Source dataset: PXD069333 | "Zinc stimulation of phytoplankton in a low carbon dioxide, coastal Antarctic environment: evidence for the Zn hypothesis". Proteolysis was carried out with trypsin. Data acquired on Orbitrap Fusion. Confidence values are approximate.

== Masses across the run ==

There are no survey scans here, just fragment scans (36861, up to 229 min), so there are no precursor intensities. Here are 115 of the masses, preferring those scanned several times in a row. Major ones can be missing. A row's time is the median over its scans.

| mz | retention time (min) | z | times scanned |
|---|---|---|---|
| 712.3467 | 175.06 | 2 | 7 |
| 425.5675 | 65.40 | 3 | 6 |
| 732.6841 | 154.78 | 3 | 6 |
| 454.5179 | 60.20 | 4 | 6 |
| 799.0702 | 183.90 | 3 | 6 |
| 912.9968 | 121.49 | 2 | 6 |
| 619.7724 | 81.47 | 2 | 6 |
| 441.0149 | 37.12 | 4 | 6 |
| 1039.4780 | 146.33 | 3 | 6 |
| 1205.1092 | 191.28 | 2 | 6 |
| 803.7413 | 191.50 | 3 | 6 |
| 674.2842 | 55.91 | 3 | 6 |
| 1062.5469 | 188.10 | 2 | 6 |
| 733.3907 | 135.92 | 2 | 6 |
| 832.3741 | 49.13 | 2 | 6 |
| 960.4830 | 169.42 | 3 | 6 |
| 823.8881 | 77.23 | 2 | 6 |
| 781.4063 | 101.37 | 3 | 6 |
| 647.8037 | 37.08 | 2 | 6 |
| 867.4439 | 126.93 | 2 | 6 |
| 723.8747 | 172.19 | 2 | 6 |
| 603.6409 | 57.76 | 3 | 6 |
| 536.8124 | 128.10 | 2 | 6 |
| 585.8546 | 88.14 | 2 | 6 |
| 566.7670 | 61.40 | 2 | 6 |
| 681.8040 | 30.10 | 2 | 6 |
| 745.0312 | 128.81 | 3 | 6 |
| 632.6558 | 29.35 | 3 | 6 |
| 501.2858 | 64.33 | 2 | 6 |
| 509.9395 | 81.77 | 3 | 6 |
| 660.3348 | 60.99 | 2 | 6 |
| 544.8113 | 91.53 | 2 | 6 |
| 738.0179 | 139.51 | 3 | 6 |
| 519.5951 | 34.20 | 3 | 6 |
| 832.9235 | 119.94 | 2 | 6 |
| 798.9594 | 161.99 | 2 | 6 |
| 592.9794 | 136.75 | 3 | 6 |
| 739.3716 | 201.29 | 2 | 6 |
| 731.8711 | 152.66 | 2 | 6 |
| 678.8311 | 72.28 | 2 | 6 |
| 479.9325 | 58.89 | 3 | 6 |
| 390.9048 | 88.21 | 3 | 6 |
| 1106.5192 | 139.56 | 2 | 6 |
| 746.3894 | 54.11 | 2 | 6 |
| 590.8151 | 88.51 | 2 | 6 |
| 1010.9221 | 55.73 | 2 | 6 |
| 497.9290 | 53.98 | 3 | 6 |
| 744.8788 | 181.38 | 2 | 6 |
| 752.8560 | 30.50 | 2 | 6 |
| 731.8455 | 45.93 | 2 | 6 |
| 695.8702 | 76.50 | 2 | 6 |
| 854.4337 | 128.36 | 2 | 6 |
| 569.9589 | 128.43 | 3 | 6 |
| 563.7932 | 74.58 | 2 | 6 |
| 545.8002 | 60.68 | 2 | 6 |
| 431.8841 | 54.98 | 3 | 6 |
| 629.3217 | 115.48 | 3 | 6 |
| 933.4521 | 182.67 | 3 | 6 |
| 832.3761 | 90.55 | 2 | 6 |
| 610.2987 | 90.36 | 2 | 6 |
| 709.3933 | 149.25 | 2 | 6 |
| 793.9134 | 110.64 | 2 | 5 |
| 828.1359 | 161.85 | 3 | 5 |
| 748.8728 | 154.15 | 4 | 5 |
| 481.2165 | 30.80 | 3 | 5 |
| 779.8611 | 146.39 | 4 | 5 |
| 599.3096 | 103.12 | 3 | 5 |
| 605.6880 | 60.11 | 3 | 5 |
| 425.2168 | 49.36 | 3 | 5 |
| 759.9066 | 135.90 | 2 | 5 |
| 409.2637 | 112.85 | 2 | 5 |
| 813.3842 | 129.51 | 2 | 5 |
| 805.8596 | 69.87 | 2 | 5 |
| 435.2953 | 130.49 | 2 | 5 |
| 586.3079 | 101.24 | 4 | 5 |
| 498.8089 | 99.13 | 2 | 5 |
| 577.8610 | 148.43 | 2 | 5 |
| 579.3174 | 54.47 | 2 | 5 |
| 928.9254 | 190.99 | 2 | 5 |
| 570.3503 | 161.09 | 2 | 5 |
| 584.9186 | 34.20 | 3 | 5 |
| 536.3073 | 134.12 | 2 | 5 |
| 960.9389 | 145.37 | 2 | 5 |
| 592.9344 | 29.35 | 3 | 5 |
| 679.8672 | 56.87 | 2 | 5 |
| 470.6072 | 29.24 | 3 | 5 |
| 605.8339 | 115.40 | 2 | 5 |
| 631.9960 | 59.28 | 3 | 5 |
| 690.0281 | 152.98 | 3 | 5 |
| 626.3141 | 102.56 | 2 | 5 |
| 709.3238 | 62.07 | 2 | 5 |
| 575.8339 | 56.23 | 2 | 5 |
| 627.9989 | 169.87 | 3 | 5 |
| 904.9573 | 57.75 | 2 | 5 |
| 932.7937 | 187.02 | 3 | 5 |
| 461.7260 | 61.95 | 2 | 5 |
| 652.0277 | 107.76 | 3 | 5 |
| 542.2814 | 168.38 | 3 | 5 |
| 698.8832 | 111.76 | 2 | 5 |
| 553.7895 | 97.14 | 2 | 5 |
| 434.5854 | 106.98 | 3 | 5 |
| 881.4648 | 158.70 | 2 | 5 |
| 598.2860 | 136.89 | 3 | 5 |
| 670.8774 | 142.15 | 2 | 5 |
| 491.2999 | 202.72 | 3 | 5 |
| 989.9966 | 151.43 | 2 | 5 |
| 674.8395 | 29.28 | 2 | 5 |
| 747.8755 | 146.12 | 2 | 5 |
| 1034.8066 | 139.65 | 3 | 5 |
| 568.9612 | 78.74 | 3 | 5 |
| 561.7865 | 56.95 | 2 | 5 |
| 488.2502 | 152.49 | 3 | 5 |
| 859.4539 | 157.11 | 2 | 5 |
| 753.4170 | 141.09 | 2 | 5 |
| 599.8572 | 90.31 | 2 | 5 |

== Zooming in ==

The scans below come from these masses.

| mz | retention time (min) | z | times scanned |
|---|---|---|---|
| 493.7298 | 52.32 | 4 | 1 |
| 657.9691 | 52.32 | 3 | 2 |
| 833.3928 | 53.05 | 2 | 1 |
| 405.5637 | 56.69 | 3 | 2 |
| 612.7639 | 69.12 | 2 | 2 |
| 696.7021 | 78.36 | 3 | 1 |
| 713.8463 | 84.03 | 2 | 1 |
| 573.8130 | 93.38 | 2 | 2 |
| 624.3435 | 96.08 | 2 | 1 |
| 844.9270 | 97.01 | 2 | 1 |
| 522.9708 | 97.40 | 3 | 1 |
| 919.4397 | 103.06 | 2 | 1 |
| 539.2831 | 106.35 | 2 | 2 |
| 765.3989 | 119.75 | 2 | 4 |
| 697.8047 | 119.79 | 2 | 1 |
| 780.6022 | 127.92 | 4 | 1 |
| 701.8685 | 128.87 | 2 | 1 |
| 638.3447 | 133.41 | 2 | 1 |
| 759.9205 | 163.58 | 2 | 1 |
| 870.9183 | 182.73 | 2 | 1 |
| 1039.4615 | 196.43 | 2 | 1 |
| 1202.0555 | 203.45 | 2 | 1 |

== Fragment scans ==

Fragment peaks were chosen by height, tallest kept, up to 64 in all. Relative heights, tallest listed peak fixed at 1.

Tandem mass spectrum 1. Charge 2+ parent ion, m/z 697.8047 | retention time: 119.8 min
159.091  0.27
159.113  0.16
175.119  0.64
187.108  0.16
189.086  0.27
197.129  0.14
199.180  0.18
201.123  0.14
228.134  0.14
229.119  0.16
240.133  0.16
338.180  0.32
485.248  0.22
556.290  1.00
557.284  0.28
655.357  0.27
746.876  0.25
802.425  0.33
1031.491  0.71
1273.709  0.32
What each peak is: 175.119 [y1], 338.180 [y2], 485.248 [y3], 556.290 [y4], 655.357 [y5], 802.425 [y6], 1031.491 [y8], 189.086 [a2]
Putative IDs:
  SEM(+15.99)NDFVAFYR: 99%

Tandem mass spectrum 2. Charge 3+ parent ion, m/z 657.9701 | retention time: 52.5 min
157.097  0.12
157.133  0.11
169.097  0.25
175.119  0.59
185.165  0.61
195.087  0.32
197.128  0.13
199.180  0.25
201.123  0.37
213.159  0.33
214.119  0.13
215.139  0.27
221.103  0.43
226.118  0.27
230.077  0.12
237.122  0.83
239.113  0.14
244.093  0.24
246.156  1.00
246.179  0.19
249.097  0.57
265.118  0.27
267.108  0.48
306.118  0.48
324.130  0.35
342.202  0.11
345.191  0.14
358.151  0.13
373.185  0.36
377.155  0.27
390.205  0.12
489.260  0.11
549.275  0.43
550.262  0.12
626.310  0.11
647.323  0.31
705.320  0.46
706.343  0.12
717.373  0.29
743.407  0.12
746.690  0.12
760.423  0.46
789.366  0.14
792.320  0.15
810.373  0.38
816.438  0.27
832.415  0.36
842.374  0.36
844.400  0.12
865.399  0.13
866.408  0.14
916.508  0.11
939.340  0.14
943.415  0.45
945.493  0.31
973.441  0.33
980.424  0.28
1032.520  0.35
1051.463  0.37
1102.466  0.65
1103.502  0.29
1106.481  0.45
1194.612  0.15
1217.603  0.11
What each peak is: 175.119 [y1], 246.156 [y2], 705.320 [y6], 842.374 [y7], 943.415 [y8], 1106.481 [y9], 789.366 [y14^2+], 550.262 [y15^3+], 267.108 [b2], 324.130 [b3], 866.408 [b9], 844.400 [y16-H2O^2+], 249.097 [b2-H2O], 306.118 [b3-H2O], 377.155 [b4-H2O], 239.113 [a2], 226.118 [GAP internal], 373.185 [PAGF internal]
Putative IDs:
  EHGAPAGFVYTHSEQDAR: 99%

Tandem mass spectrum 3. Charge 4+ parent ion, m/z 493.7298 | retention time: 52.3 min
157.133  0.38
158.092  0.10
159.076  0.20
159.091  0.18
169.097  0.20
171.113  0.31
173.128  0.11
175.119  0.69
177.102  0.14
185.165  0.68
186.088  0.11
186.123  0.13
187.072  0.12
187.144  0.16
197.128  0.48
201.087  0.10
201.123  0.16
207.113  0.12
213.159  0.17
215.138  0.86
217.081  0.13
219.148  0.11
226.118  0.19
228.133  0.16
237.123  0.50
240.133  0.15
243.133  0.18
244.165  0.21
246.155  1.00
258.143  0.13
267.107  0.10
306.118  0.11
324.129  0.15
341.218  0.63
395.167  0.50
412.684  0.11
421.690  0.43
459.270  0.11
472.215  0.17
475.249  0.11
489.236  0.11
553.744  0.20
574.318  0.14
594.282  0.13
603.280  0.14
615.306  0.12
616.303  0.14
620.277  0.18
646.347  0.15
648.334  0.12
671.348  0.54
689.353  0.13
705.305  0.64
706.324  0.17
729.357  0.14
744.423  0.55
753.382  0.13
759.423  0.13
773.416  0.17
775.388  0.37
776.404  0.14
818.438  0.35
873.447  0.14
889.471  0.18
Same neutral mass as scan 2, in a different charge state and at about the same time. Recurring here: that scan's b2, b3, y1 and y2.
What each peak is: 175.119 [y1], 246.155 [y2], 489.236 [y4], 421.690 [y7^2+], 472.215 [y8^2+], 553.744 [y9^2+], 603.280 [y10^2+], 267.107 [b2], 324.129 [b3], 395.167 [b4], 620.277 [b7], 158.092 [y1-NH3], 412.684 [y7-H2O^2+], 306.118 [b3-H2O], 226.118 [GAP internal], 240.133 [APA internal]
Putative IDs:
  EHGAPAGFVYTHSEQDAR: 99%

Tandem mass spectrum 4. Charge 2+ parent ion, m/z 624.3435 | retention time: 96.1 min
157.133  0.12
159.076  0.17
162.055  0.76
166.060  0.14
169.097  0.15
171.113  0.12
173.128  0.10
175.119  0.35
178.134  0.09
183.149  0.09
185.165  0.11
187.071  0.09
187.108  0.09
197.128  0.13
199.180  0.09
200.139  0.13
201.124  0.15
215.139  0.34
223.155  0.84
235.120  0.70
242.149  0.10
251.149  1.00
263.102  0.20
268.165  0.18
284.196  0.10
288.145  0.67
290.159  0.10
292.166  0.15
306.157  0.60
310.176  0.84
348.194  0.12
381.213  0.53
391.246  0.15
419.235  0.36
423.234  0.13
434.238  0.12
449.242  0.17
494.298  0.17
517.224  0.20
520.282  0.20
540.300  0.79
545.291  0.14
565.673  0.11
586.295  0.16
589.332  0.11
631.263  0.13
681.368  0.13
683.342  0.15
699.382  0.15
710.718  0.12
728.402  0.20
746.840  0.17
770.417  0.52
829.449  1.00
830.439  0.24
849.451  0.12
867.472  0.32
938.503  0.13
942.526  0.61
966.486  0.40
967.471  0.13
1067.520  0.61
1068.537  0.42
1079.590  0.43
What each peak is: 310.176 [y2], 381.213 [y3], 494.298 [y4], 728.402 [y6], 829.449 [y7], 942.526 [y8], 1079.590 [y9], 540.300 [y9^2+], 169.097 [b2], 306.157 [b3], 419.235 [b4], 520.282 [b5], 867.472 [b8], 434.238 [b8^2+], 938.503 [b9], 292.166 [y2-H2O], 288.145 [b3-H2O], 849.451 [b8-H2O], 391.246 [a4], 197.128 [LT-H2O internal], 215.139 [LT internal], 223.155 [HL-CO internal], 235.120 [PH internal], 251.149 [HL internal], 348.194 [AYL internal], 423.234 [HLTA internal], 449.242 [LTAY internal]
Putative IDs:
  APHLTAYLAYK: 99%

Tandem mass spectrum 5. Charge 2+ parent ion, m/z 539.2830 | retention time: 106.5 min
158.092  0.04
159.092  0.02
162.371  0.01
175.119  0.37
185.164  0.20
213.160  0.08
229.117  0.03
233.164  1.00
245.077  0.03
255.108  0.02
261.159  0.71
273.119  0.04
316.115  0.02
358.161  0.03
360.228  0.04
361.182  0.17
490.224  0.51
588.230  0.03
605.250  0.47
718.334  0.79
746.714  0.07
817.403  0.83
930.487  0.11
What each peak is: 175.119 [y1], 361.182 [y3], 490.224 [y4], 605.250 [y5], 718.334 [y6], 817.403 [y7], 930.487 [y8], 261.159 [b2], 360.228 [b3], 158.092 [y1-NH3], 273.119 [y2-NH3], 588.230 [y5-NH3], 233.164 [a2], 185.164 [LV-CO internal], 213.160 [LV internal], 229.117 [LD internal], 245.077 [DE internal], 316.115 [DEA internal], 358.161 [LDE internal]
Putative IDs:
  FLVLDEADR: 80%
  FIVLDEADR: 20%
These differ only by I and L, which have the same mass.

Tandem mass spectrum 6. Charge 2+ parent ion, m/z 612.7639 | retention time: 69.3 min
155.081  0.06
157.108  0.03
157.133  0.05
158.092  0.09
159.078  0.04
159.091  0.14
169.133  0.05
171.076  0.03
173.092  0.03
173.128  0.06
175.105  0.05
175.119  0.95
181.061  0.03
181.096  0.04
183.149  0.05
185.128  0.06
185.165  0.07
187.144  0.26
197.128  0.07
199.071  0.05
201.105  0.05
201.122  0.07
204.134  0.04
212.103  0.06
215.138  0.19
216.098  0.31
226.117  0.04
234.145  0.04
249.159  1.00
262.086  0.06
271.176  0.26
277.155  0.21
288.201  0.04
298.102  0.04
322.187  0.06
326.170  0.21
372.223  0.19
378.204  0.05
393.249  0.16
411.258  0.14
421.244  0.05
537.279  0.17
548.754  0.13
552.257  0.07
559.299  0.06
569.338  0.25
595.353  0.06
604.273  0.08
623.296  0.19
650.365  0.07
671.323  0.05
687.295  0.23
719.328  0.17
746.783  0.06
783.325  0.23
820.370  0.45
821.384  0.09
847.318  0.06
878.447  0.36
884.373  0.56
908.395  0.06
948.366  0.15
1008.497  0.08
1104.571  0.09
What each peak is: 175.119 [y1], 322.187 [y2], 687.295 [y5], 847.318 [y6], 948.366 [y7], 277.155 [b2], 378.204 [b3], 157.108 [y1-H2O], 158.092 [y1-NH3], 552.257 [y4-CH4SO], 623.296 [y5-CH4SO], 783.325 [y6-CH4SO], 884.373 [y7-CH4SO], 249.159 [a2]
Putative IDs:
  YLTC(+57.02)AM(+15.99)M(+15.99)FR: 60%
  none of these: 40%

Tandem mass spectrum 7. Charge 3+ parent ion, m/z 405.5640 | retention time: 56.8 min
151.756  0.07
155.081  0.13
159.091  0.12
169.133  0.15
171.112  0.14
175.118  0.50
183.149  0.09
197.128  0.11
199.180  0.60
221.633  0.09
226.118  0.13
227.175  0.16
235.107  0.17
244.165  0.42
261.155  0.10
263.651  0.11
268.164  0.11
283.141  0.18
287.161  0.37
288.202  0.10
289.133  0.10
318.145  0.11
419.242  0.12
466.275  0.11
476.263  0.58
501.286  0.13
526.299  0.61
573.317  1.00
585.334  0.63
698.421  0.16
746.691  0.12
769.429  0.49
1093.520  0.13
What each peak is: 175.118 [y1], 419.242 [y3], 476.263 [y4], 573.317 [y5], 287.161 [y5^2+], 769.429 [y7], 171.112 [b2], 318.145 [b3], 289.133 [y2-NH3], 155.081 [PG internal], 169.133 [PV-CO internal], 197.128 [PV internal], 268.164 [PGI internal]
Putative IDs:
  LGM(+15.99)KPVPGIMR: 99%

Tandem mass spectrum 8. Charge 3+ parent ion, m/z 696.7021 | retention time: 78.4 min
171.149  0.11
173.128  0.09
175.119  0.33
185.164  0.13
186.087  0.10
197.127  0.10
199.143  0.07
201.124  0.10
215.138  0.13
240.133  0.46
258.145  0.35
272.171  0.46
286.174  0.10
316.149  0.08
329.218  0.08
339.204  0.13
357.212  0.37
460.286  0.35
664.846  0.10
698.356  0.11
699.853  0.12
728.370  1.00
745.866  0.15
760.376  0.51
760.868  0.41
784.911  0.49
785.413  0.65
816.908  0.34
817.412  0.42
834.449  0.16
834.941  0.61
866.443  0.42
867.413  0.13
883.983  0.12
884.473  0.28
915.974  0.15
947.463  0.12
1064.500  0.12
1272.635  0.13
What each peak is: none made
Putative IDs: no confident match

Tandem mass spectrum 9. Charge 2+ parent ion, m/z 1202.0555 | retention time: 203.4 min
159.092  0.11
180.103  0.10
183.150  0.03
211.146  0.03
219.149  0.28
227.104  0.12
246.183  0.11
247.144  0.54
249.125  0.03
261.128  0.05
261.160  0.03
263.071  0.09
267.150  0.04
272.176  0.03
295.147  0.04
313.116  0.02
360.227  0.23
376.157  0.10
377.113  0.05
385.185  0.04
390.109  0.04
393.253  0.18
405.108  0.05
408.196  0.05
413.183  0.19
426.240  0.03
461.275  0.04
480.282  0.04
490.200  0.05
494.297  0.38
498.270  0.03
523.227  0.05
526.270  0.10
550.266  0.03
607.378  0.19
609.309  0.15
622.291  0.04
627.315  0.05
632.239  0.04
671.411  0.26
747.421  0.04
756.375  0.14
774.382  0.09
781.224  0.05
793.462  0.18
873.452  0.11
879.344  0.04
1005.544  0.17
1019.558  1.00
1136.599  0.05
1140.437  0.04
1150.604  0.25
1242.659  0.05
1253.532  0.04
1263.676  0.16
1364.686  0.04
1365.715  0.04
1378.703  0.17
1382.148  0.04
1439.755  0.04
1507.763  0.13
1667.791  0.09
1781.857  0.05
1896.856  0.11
What each peak is: 246.183 [y2], 393.253 [y3], 494.297 [y4], 607.378 [y5], 793.462 [y6], 1019.558 [y8], 1150.604 [y9], 1263.676 [y10], 1378.703 [y11], 1507.763 [y12], 1667.791 [y13], 1781.857 [y14], 1896.856 [y15], 247.144 [b2], 360.227 [b3], 622.291 [b5], 1140.437 [b9], 1253.532 [b10], 879.344 [b7-NH3], 219.149 [a2], 227.104 [PE internal], 249.125 [TF internal], 261.128 [IM(+15.99) internal], 261.160 [FI internal], 263.071 [M(+15.99)D internal], 376.157 [IM(+15.99)D internal], 377.113 [M(+15.99)DN internal], 390.109 [DNC(+57.02) internal], 405.108 [C(+57.02)ED internal], 408.196 [FIM(+15.99) internal], 413.183 [PEW internal], 461.275 [LTFV internal], 490.200 [IM(+15.99)DN internal], 523.227 [FIM(+15.99)D internal], 526.270 [PEWL internal], 627.315 [PEWLT internal], 774.382 [PEWLTF internal], 159.092 [imm(W)]
Putative IDs:
  VFIM(+15.99)DNC(+57.02)EDLMPEWLTFVK: 99%

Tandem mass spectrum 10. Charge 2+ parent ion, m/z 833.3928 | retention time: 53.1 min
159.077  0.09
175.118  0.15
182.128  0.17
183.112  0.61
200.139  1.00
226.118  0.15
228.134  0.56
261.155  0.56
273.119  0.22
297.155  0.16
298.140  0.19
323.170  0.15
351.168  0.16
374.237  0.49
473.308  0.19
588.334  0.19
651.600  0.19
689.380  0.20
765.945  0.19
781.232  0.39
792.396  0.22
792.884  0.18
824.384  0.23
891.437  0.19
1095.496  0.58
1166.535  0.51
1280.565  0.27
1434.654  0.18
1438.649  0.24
What each peak is: 261.155 [y2], 374.237 [y3], 473.308 [y4], 588.334 [y5], 689.380 [y6], 891.437 [y8], 1095.496 [y10], 1166.535 [y11], 1280.565 [y12], 1438.649 [y14], 228.134 [b2], 297.155 [b3-H2O], 298.140 [b3-NH3], 200.139 [a2], 824.384 [precursor-H2O^2+], 159.077 [SA internal], 273.119 [SAN internal]
Putative IDs:
  QVSANAGM(+15.99)DSTDVLNK: 99%

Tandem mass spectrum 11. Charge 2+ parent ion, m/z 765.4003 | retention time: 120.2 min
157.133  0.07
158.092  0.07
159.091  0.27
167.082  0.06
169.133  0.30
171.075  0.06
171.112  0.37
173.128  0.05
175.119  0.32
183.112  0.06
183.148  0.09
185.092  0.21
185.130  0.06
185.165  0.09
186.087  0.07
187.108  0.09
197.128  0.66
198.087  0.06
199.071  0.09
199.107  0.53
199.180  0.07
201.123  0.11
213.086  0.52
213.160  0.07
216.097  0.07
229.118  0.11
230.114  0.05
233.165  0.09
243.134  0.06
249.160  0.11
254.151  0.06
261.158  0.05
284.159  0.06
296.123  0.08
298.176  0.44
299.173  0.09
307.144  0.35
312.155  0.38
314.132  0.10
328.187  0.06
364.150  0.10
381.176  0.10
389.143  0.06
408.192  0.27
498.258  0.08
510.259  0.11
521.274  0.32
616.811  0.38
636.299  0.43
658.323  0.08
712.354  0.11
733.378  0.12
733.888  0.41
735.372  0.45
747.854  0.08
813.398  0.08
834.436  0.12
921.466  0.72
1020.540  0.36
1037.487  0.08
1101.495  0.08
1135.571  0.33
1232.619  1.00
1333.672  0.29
What each peak is: 307.144 [y2], 408.192 [y3], 521.274 [y4], 636.299 [y5], 735.372 [y6], 834.436 [y7], 921.466 [y8], 1020.540 [y9], 1135.571 [y10], 1232.619 [y11], 616.811 [y11^2+], 1333.672 [y12], 197.128 [b2], 298.176 [b3], 510.259 [b5], 658.323 [y12-H2O^2+], 169.133 [a2], 171.112 [PT-CO internal], 185.092 [PD-CO internal], 187.108 [VS internal], 199.107 [PT internal], 201.123 [DL-CO internal], 213.086 [PD internal], 229.118 [DL internal], 296.123 [TPD-H2O internal], 312.155 [PDV internal], 314.132 [TPD internal], 328.187 [VDL internal], 498.258 [PDVSV internal]
Putative IDs:
  VPTPDVSVVDLTC(+57.02)K: 99%

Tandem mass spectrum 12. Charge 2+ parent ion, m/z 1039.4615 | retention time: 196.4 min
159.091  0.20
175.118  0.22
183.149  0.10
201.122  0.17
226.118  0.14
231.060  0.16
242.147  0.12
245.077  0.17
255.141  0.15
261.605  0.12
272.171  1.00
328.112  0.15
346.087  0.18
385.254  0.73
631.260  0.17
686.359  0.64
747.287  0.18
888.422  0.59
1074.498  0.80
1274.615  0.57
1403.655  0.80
What each peak is: 175.118 [y1], 272.171 [y2], 385.254 [y3], 686.359 [y5], 888.422 [y7], 1074.498 [y8], 1274.615 [y10], 1403.655 [y11], 231.060 [b2], 346.087 [b3], 255.141 [y2-NH3], 201.122 [TV internal], 245.077 [DE internal], 159.091 [imm(W)]
Putative IDs:
  DDDETVESLWSDWDIPR: 90%

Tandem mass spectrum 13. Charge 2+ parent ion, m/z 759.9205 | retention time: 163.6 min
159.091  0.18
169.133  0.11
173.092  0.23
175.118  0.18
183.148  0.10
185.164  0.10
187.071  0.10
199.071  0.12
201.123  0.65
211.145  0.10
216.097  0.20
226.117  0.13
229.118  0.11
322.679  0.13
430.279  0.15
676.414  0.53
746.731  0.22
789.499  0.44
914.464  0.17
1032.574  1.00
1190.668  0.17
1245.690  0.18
What each peak is: 175.118 [y1], 430.279 [y4], 676.414 [y6], 789.499 [y7], 1032.574 [y9], 1245.690 [y11], 173.092 [b2], 216.097 [TN internal]
Putative IDs:
  TATNVNELFVAIAR: 99%

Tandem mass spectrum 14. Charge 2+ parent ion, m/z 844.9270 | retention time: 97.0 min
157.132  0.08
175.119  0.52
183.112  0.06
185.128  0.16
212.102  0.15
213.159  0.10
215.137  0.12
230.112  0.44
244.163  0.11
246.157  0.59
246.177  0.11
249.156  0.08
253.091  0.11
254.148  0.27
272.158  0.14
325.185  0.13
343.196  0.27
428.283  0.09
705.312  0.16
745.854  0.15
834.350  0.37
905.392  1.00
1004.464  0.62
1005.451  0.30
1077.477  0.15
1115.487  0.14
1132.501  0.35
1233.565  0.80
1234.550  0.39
What each peak is: 175.119 [y1], 246.157 [y2], 705.312 [y6], 834.350 [y7], 905.392 [y8], 1004.464 [y9], 1132.501 [y10], 1233.565 [y11], 185.128 [b2], 272.158 [b3], 343.196 [b4], 1115.487 [y10-NH3], 254.148 [b3-H2O], 325.185 [b4-H2O], 157.132 [a2], 244.163 [a3], 212.102 [TQ-H2O internal], 215.137 [LT internal], 230.112 [TQ internal]
Putative IDs:
  LASALTQVAETENDAR: 99%

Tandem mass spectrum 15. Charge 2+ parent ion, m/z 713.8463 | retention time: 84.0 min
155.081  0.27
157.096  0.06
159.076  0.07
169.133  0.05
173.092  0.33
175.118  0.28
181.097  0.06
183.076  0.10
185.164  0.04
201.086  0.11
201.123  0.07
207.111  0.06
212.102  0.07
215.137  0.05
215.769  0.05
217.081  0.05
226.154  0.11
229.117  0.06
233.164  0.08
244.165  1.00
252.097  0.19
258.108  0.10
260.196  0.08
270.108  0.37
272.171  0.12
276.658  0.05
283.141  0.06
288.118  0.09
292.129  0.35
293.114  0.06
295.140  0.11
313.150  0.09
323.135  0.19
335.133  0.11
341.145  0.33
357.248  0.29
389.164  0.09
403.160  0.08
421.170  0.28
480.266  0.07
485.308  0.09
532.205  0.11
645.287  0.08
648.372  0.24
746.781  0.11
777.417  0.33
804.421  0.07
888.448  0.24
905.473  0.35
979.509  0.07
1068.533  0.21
What each peak is: 244.165 [y2], 357.248 [y3], 485.308 [y4], 648.372 [y5], 777.417 [y6], 905.473 [y7], 1068.533 [y8], 201.086 [b2], 288.118 [b3], 226.154 [y2-H2O], 888.448 [y7-NH3], 183.076 [b2-H2O], 270.108 [b3-H2O], 341.145 [b4-H2O], 173.092 [a2], 159.076 [AS internal], 258.108 [QE internal], 292.129 [YQ internal], 293.114 [EY internal], 403.160 [YQE-H2O internal], 421.170 [YQE internal]
Putative IDs:
  EASAYQEYQLPK: 99%

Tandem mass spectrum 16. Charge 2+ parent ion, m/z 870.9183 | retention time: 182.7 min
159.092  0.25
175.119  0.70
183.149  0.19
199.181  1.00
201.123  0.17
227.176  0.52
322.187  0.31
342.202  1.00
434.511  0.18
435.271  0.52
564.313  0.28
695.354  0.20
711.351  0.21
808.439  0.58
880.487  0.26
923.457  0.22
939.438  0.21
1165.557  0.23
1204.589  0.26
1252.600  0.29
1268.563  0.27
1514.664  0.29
What each peak is: none made
Putative IDs: no peptide assigned

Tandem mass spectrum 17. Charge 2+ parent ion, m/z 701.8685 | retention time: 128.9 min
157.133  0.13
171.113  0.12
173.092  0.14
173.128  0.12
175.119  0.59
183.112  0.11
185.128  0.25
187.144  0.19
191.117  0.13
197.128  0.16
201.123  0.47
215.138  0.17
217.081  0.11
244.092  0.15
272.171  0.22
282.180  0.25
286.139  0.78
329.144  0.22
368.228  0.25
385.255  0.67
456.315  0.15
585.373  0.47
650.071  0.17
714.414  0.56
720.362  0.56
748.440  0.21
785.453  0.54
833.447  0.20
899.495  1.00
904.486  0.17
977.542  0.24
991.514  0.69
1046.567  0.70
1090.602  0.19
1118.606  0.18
What each peak is: 175.119 [y1], 385.255 [y3], 585.373 [y5], 714.414 [y6], 785.453 [y7], 899.495 [y8], 1046.567 [y9], 171.113 [b2], 286.139 [b3], 368.228 [y3-NH3], 217.081 [ES internal], 244.092 [GDA internal]
Putative IDs:
  LGDAFNAESLPLR: 99%
Probable second peptide in the scan: LSVLSAITSTQQR (2+), giving 201.123 [b2], 720.362 [y6], 833.447 [y7], 904.486 [y8], 991.514 [y9]

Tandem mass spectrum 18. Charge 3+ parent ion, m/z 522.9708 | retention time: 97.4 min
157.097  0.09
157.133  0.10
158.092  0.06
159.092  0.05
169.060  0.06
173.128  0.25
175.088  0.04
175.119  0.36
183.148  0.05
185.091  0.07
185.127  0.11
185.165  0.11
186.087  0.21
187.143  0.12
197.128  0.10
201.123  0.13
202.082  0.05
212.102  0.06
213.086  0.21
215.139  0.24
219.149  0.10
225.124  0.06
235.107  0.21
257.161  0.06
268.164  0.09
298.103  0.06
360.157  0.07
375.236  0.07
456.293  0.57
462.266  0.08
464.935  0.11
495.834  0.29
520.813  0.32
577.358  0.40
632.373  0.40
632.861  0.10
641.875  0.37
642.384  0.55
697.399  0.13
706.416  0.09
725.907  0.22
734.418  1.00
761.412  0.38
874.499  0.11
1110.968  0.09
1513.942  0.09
What each peak is: 175.119 [y1], 375.236 [y3], 642.384 [y6], 456.293 [y8^2+], 520.813 [y9^2+], 577.358 [y10^2+], 641.875 [y11^2+], 734.418 [y13^2+], 157.097 [b2], 158.092 [y1-NH3], 697.399 [y12-NH3^2+], 725.907 [y13-NH3^2+], 257.161 [a3], 173.128 [IS-CO internal], 186.087 [GQ internal], 201.123 [IS internal], 268.164 [PGI internal]
Putative IDs:
  VGQEIEIRPGIISR: 99%

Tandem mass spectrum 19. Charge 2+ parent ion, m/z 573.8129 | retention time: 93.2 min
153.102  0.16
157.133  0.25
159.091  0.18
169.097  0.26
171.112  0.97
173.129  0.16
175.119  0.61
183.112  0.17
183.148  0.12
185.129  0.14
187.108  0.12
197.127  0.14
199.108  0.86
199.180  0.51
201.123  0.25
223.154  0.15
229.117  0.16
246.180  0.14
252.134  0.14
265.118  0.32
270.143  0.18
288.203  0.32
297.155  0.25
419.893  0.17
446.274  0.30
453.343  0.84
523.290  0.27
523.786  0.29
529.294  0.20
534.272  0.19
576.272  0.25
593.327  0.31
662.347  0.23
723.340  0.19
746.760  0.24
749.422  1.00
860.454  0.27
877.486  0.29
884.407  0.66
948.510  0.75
What each peak is: none made
Putative IDs: no peptide assigned

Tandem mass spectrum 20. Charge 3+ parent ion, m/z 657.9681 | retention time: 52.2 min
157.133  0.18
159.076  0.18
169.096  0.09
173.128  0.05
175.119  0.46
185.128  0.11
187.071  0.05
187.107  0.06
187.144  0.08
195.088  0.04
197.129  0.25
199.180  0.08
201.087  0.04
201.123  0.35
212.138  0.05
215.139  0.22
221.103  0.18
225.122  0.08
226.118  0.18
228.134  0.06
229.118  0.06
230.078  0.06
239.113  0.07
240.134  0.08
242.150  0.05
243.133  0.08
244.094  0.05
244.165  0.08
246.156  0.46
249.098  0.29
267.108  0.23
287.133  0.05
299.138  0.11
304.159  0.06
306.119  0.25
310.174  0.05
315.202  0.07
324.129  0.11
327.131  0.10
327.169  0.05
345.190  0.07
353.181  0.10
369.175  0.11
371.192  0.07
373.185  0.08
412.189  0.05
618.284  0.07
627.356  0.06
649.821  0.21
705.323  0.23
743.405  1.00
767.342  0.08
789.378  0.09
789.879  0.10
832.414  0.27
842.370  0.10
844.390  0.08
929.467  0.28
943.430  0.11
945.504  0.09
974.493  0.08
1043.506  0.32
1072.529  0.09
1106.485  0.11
Same precursor as scan 2 and at about the same time. Shared peaks include scan 2's b3, y1, y2, y6, y7, y8, y9 and y14^2+.
What each peak is: 175.119 [y1], 246.156 [y2], 618.284 [y5], 705.323 [y6], 842.370 [y7], 943.430 [y8], 1106.485 [y9], 789.378 [y14^2+], 267.108 [b2], 324.129 [b3], 767.342 [b8], 844.390 [y16-H2O^2+], 249.098 [b2-H2O], 306.119 [b3-H2O], 239.113 [a2], 226.118 [GAP internal], 240.134 [APA internal], 373.185 [PAGF internal], 789.879 [y14^2+ isotope]
Putative IDs:
  EHGAPAGFVYTHSEQDAR: 99%

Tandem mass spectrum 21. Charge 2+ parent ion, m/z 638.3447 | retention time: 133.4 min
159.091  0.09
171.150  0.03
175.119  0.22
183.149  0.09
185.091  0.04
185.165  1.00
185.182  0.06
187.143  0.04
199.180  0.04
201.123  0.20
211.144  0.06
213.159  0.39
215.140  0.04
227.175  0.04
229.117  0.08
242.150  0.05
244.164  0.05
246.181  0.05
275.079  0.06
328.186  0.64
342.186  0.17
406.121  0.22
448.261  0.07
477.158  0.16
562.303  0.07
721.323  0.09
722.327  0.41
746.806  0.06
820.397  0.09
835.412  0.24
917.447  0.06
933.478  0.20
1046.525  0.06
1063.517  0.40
What each peak is: 246.181 [y2], 448.261 [y4], 562.303 [y5], 722.327 [y6], 835.412 [y7], 1063.517 [y9], 213.159 [b2], 328.186 [b3], 185.165 [a2], 199.180 [LI-CO internal], 201.123 [DL-CO internal], 227.175 [LI internal], 229.117 [DL internal], 275.079 [C(+57.02)N internal], 406.121 [C(+57.02)NM internal], 477.158 [C(+57.02)NMA internal]
Putative IDs:
  LVDLIC(+57.02)NMAVK: 99%

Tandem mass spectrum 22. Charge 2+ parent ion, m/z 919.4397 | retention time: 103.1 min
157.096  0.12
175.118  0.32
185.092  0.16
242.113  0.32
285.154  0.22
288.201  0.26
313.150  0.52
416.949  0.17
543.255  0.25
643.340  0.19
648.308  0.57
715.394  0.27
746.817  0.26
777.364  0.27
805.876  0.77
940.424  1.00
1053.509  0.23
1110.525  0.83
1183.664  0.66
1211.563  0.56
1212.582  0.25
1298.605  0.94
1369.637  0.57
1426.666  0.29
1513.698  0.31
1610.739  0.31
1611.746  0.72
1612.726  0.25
What each peak is: 175.118 [y1], 288.201 [y2], 648.308 [y5], 777.364 [y6], 940.424 [y7], 1053.509 [y8], 1110.525 [y9], 1211.563 [y10], 1298.605 [y11], 1369.637 [y12], 1426.666 [y13], 1513.698 [y14], 1610.739 [y15], 805.876 [y15^2+], 157.096 [PS-CO internal], 185.092 [PS internal], 242.113 [PSG internal], 313.150 [PSGA internal]
Putative IDs:
  GAVPSGASTGIYEAC(+57.02)ELR: 99%

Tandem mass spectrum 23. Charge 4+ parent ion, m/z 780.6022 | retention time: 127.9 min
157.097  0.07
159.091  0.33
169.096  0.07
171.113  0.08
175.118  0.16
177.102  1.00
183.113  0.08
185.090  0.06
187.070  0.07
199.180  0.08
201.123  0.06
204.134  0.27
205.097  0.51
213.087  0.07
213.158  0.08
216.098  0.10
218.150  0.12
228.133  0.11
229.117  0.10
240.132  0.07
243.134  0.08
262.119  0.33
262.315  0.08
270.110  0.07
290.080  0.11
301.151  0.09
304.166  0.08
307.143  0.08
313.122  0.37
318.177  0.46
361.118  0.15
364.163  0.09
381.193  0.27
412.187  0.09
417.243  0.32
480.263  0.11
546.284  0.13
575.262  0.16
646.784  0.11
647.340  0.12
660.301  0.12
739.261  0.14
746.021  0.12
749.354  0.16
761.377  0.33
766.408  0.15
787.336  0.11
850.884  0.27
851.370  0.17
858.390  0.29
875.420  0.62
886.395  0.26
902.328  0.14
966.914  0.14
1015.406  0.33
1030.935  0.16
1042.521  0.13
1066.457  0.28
What each peak is: 204.134 [y2], 318.177 [y3], 417.243 [y4], 546.284 [y5], 647.340 [y6], 761.377 [y7], 381.193 [y7^2+], 875.420 [y8], 205.097 [b2], 262.119 [b3], 850.884 [b15^2+], 886.395 [b16^2+], 1030.935 [b18^2+], 1066.457 [b19^2+], 301.151 [y3-NH3], 858.390 [y8-NH3], 1042.521 [y10-NH3], 177.102 [a2], 201.123 [EV-CO internal], 216.098 [NT internal], 228.133 [LN internal], 229.117 [EV internal], 290.080 [C(+57.02)E internal], 304.166 [GFV internal], 361.118 [AC(+57.02)E internal]
Putative IDs:
  GFGFVNFEEHEHAAQAC(+57.02)EALNNTEVNGK: 90%

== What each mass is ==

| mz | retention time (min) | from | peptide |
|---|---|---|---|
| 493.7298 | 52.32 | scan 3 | EHGAPAGFVYTHSEQDAR |
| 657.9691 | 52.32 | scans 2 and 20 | EHGAPAGFVYTHSEQDAR |
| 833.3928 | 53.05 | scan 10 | QVSANAGM(+15.99)DSTDVLNK |
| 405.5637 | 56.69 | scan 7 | LGM(+15.99)KPVPGIMR |
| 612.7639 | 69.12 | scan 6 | YLTC(+57.02)AM(+15.99)M(+15.99)FR (uncertain) |
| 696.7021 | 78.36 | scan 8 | unassigned |
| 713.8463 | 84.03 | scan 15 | EASAYQEYQLPK |
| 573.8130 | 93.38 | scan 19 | unassigned |
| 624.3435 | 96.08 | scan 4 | APHLTAYLAYK |
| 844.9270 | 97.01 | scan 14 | LASALTQVAETENDAR |
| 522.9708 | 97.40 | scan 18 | VGQEIEIRPGIISR |
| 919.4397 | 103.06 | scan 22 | GAVPSGASTGIYEAC(+57.02)ELR |
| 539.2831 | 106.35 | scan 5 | FLVLDEADR (I or L uncertain) |
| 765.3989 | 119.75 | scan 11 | VPTPDVSVVDLTC(+57.02)K |
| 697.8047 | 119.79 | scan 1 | SEM(+15.99)NDFVAFYR |
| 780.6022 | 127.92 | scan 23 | GFGFVNFEEHEHAAQAC(+57.02)EALNNTEVNGK |
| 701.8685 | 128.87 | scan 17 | LGDAFNAESLPLR |
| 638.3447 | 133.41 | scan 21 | LVDLIC(+57.02)NMAVK |
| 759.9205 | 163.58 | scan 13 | TATNVNELFVAIAR |
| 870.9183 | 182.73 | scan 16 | unassigned |
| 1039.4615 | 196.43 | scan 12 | DDDETVESLWSDWDIPR |
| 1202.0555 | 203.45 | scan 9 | VFIM(+15.99)DNC(+57.02)EDLMPEWLTFVK |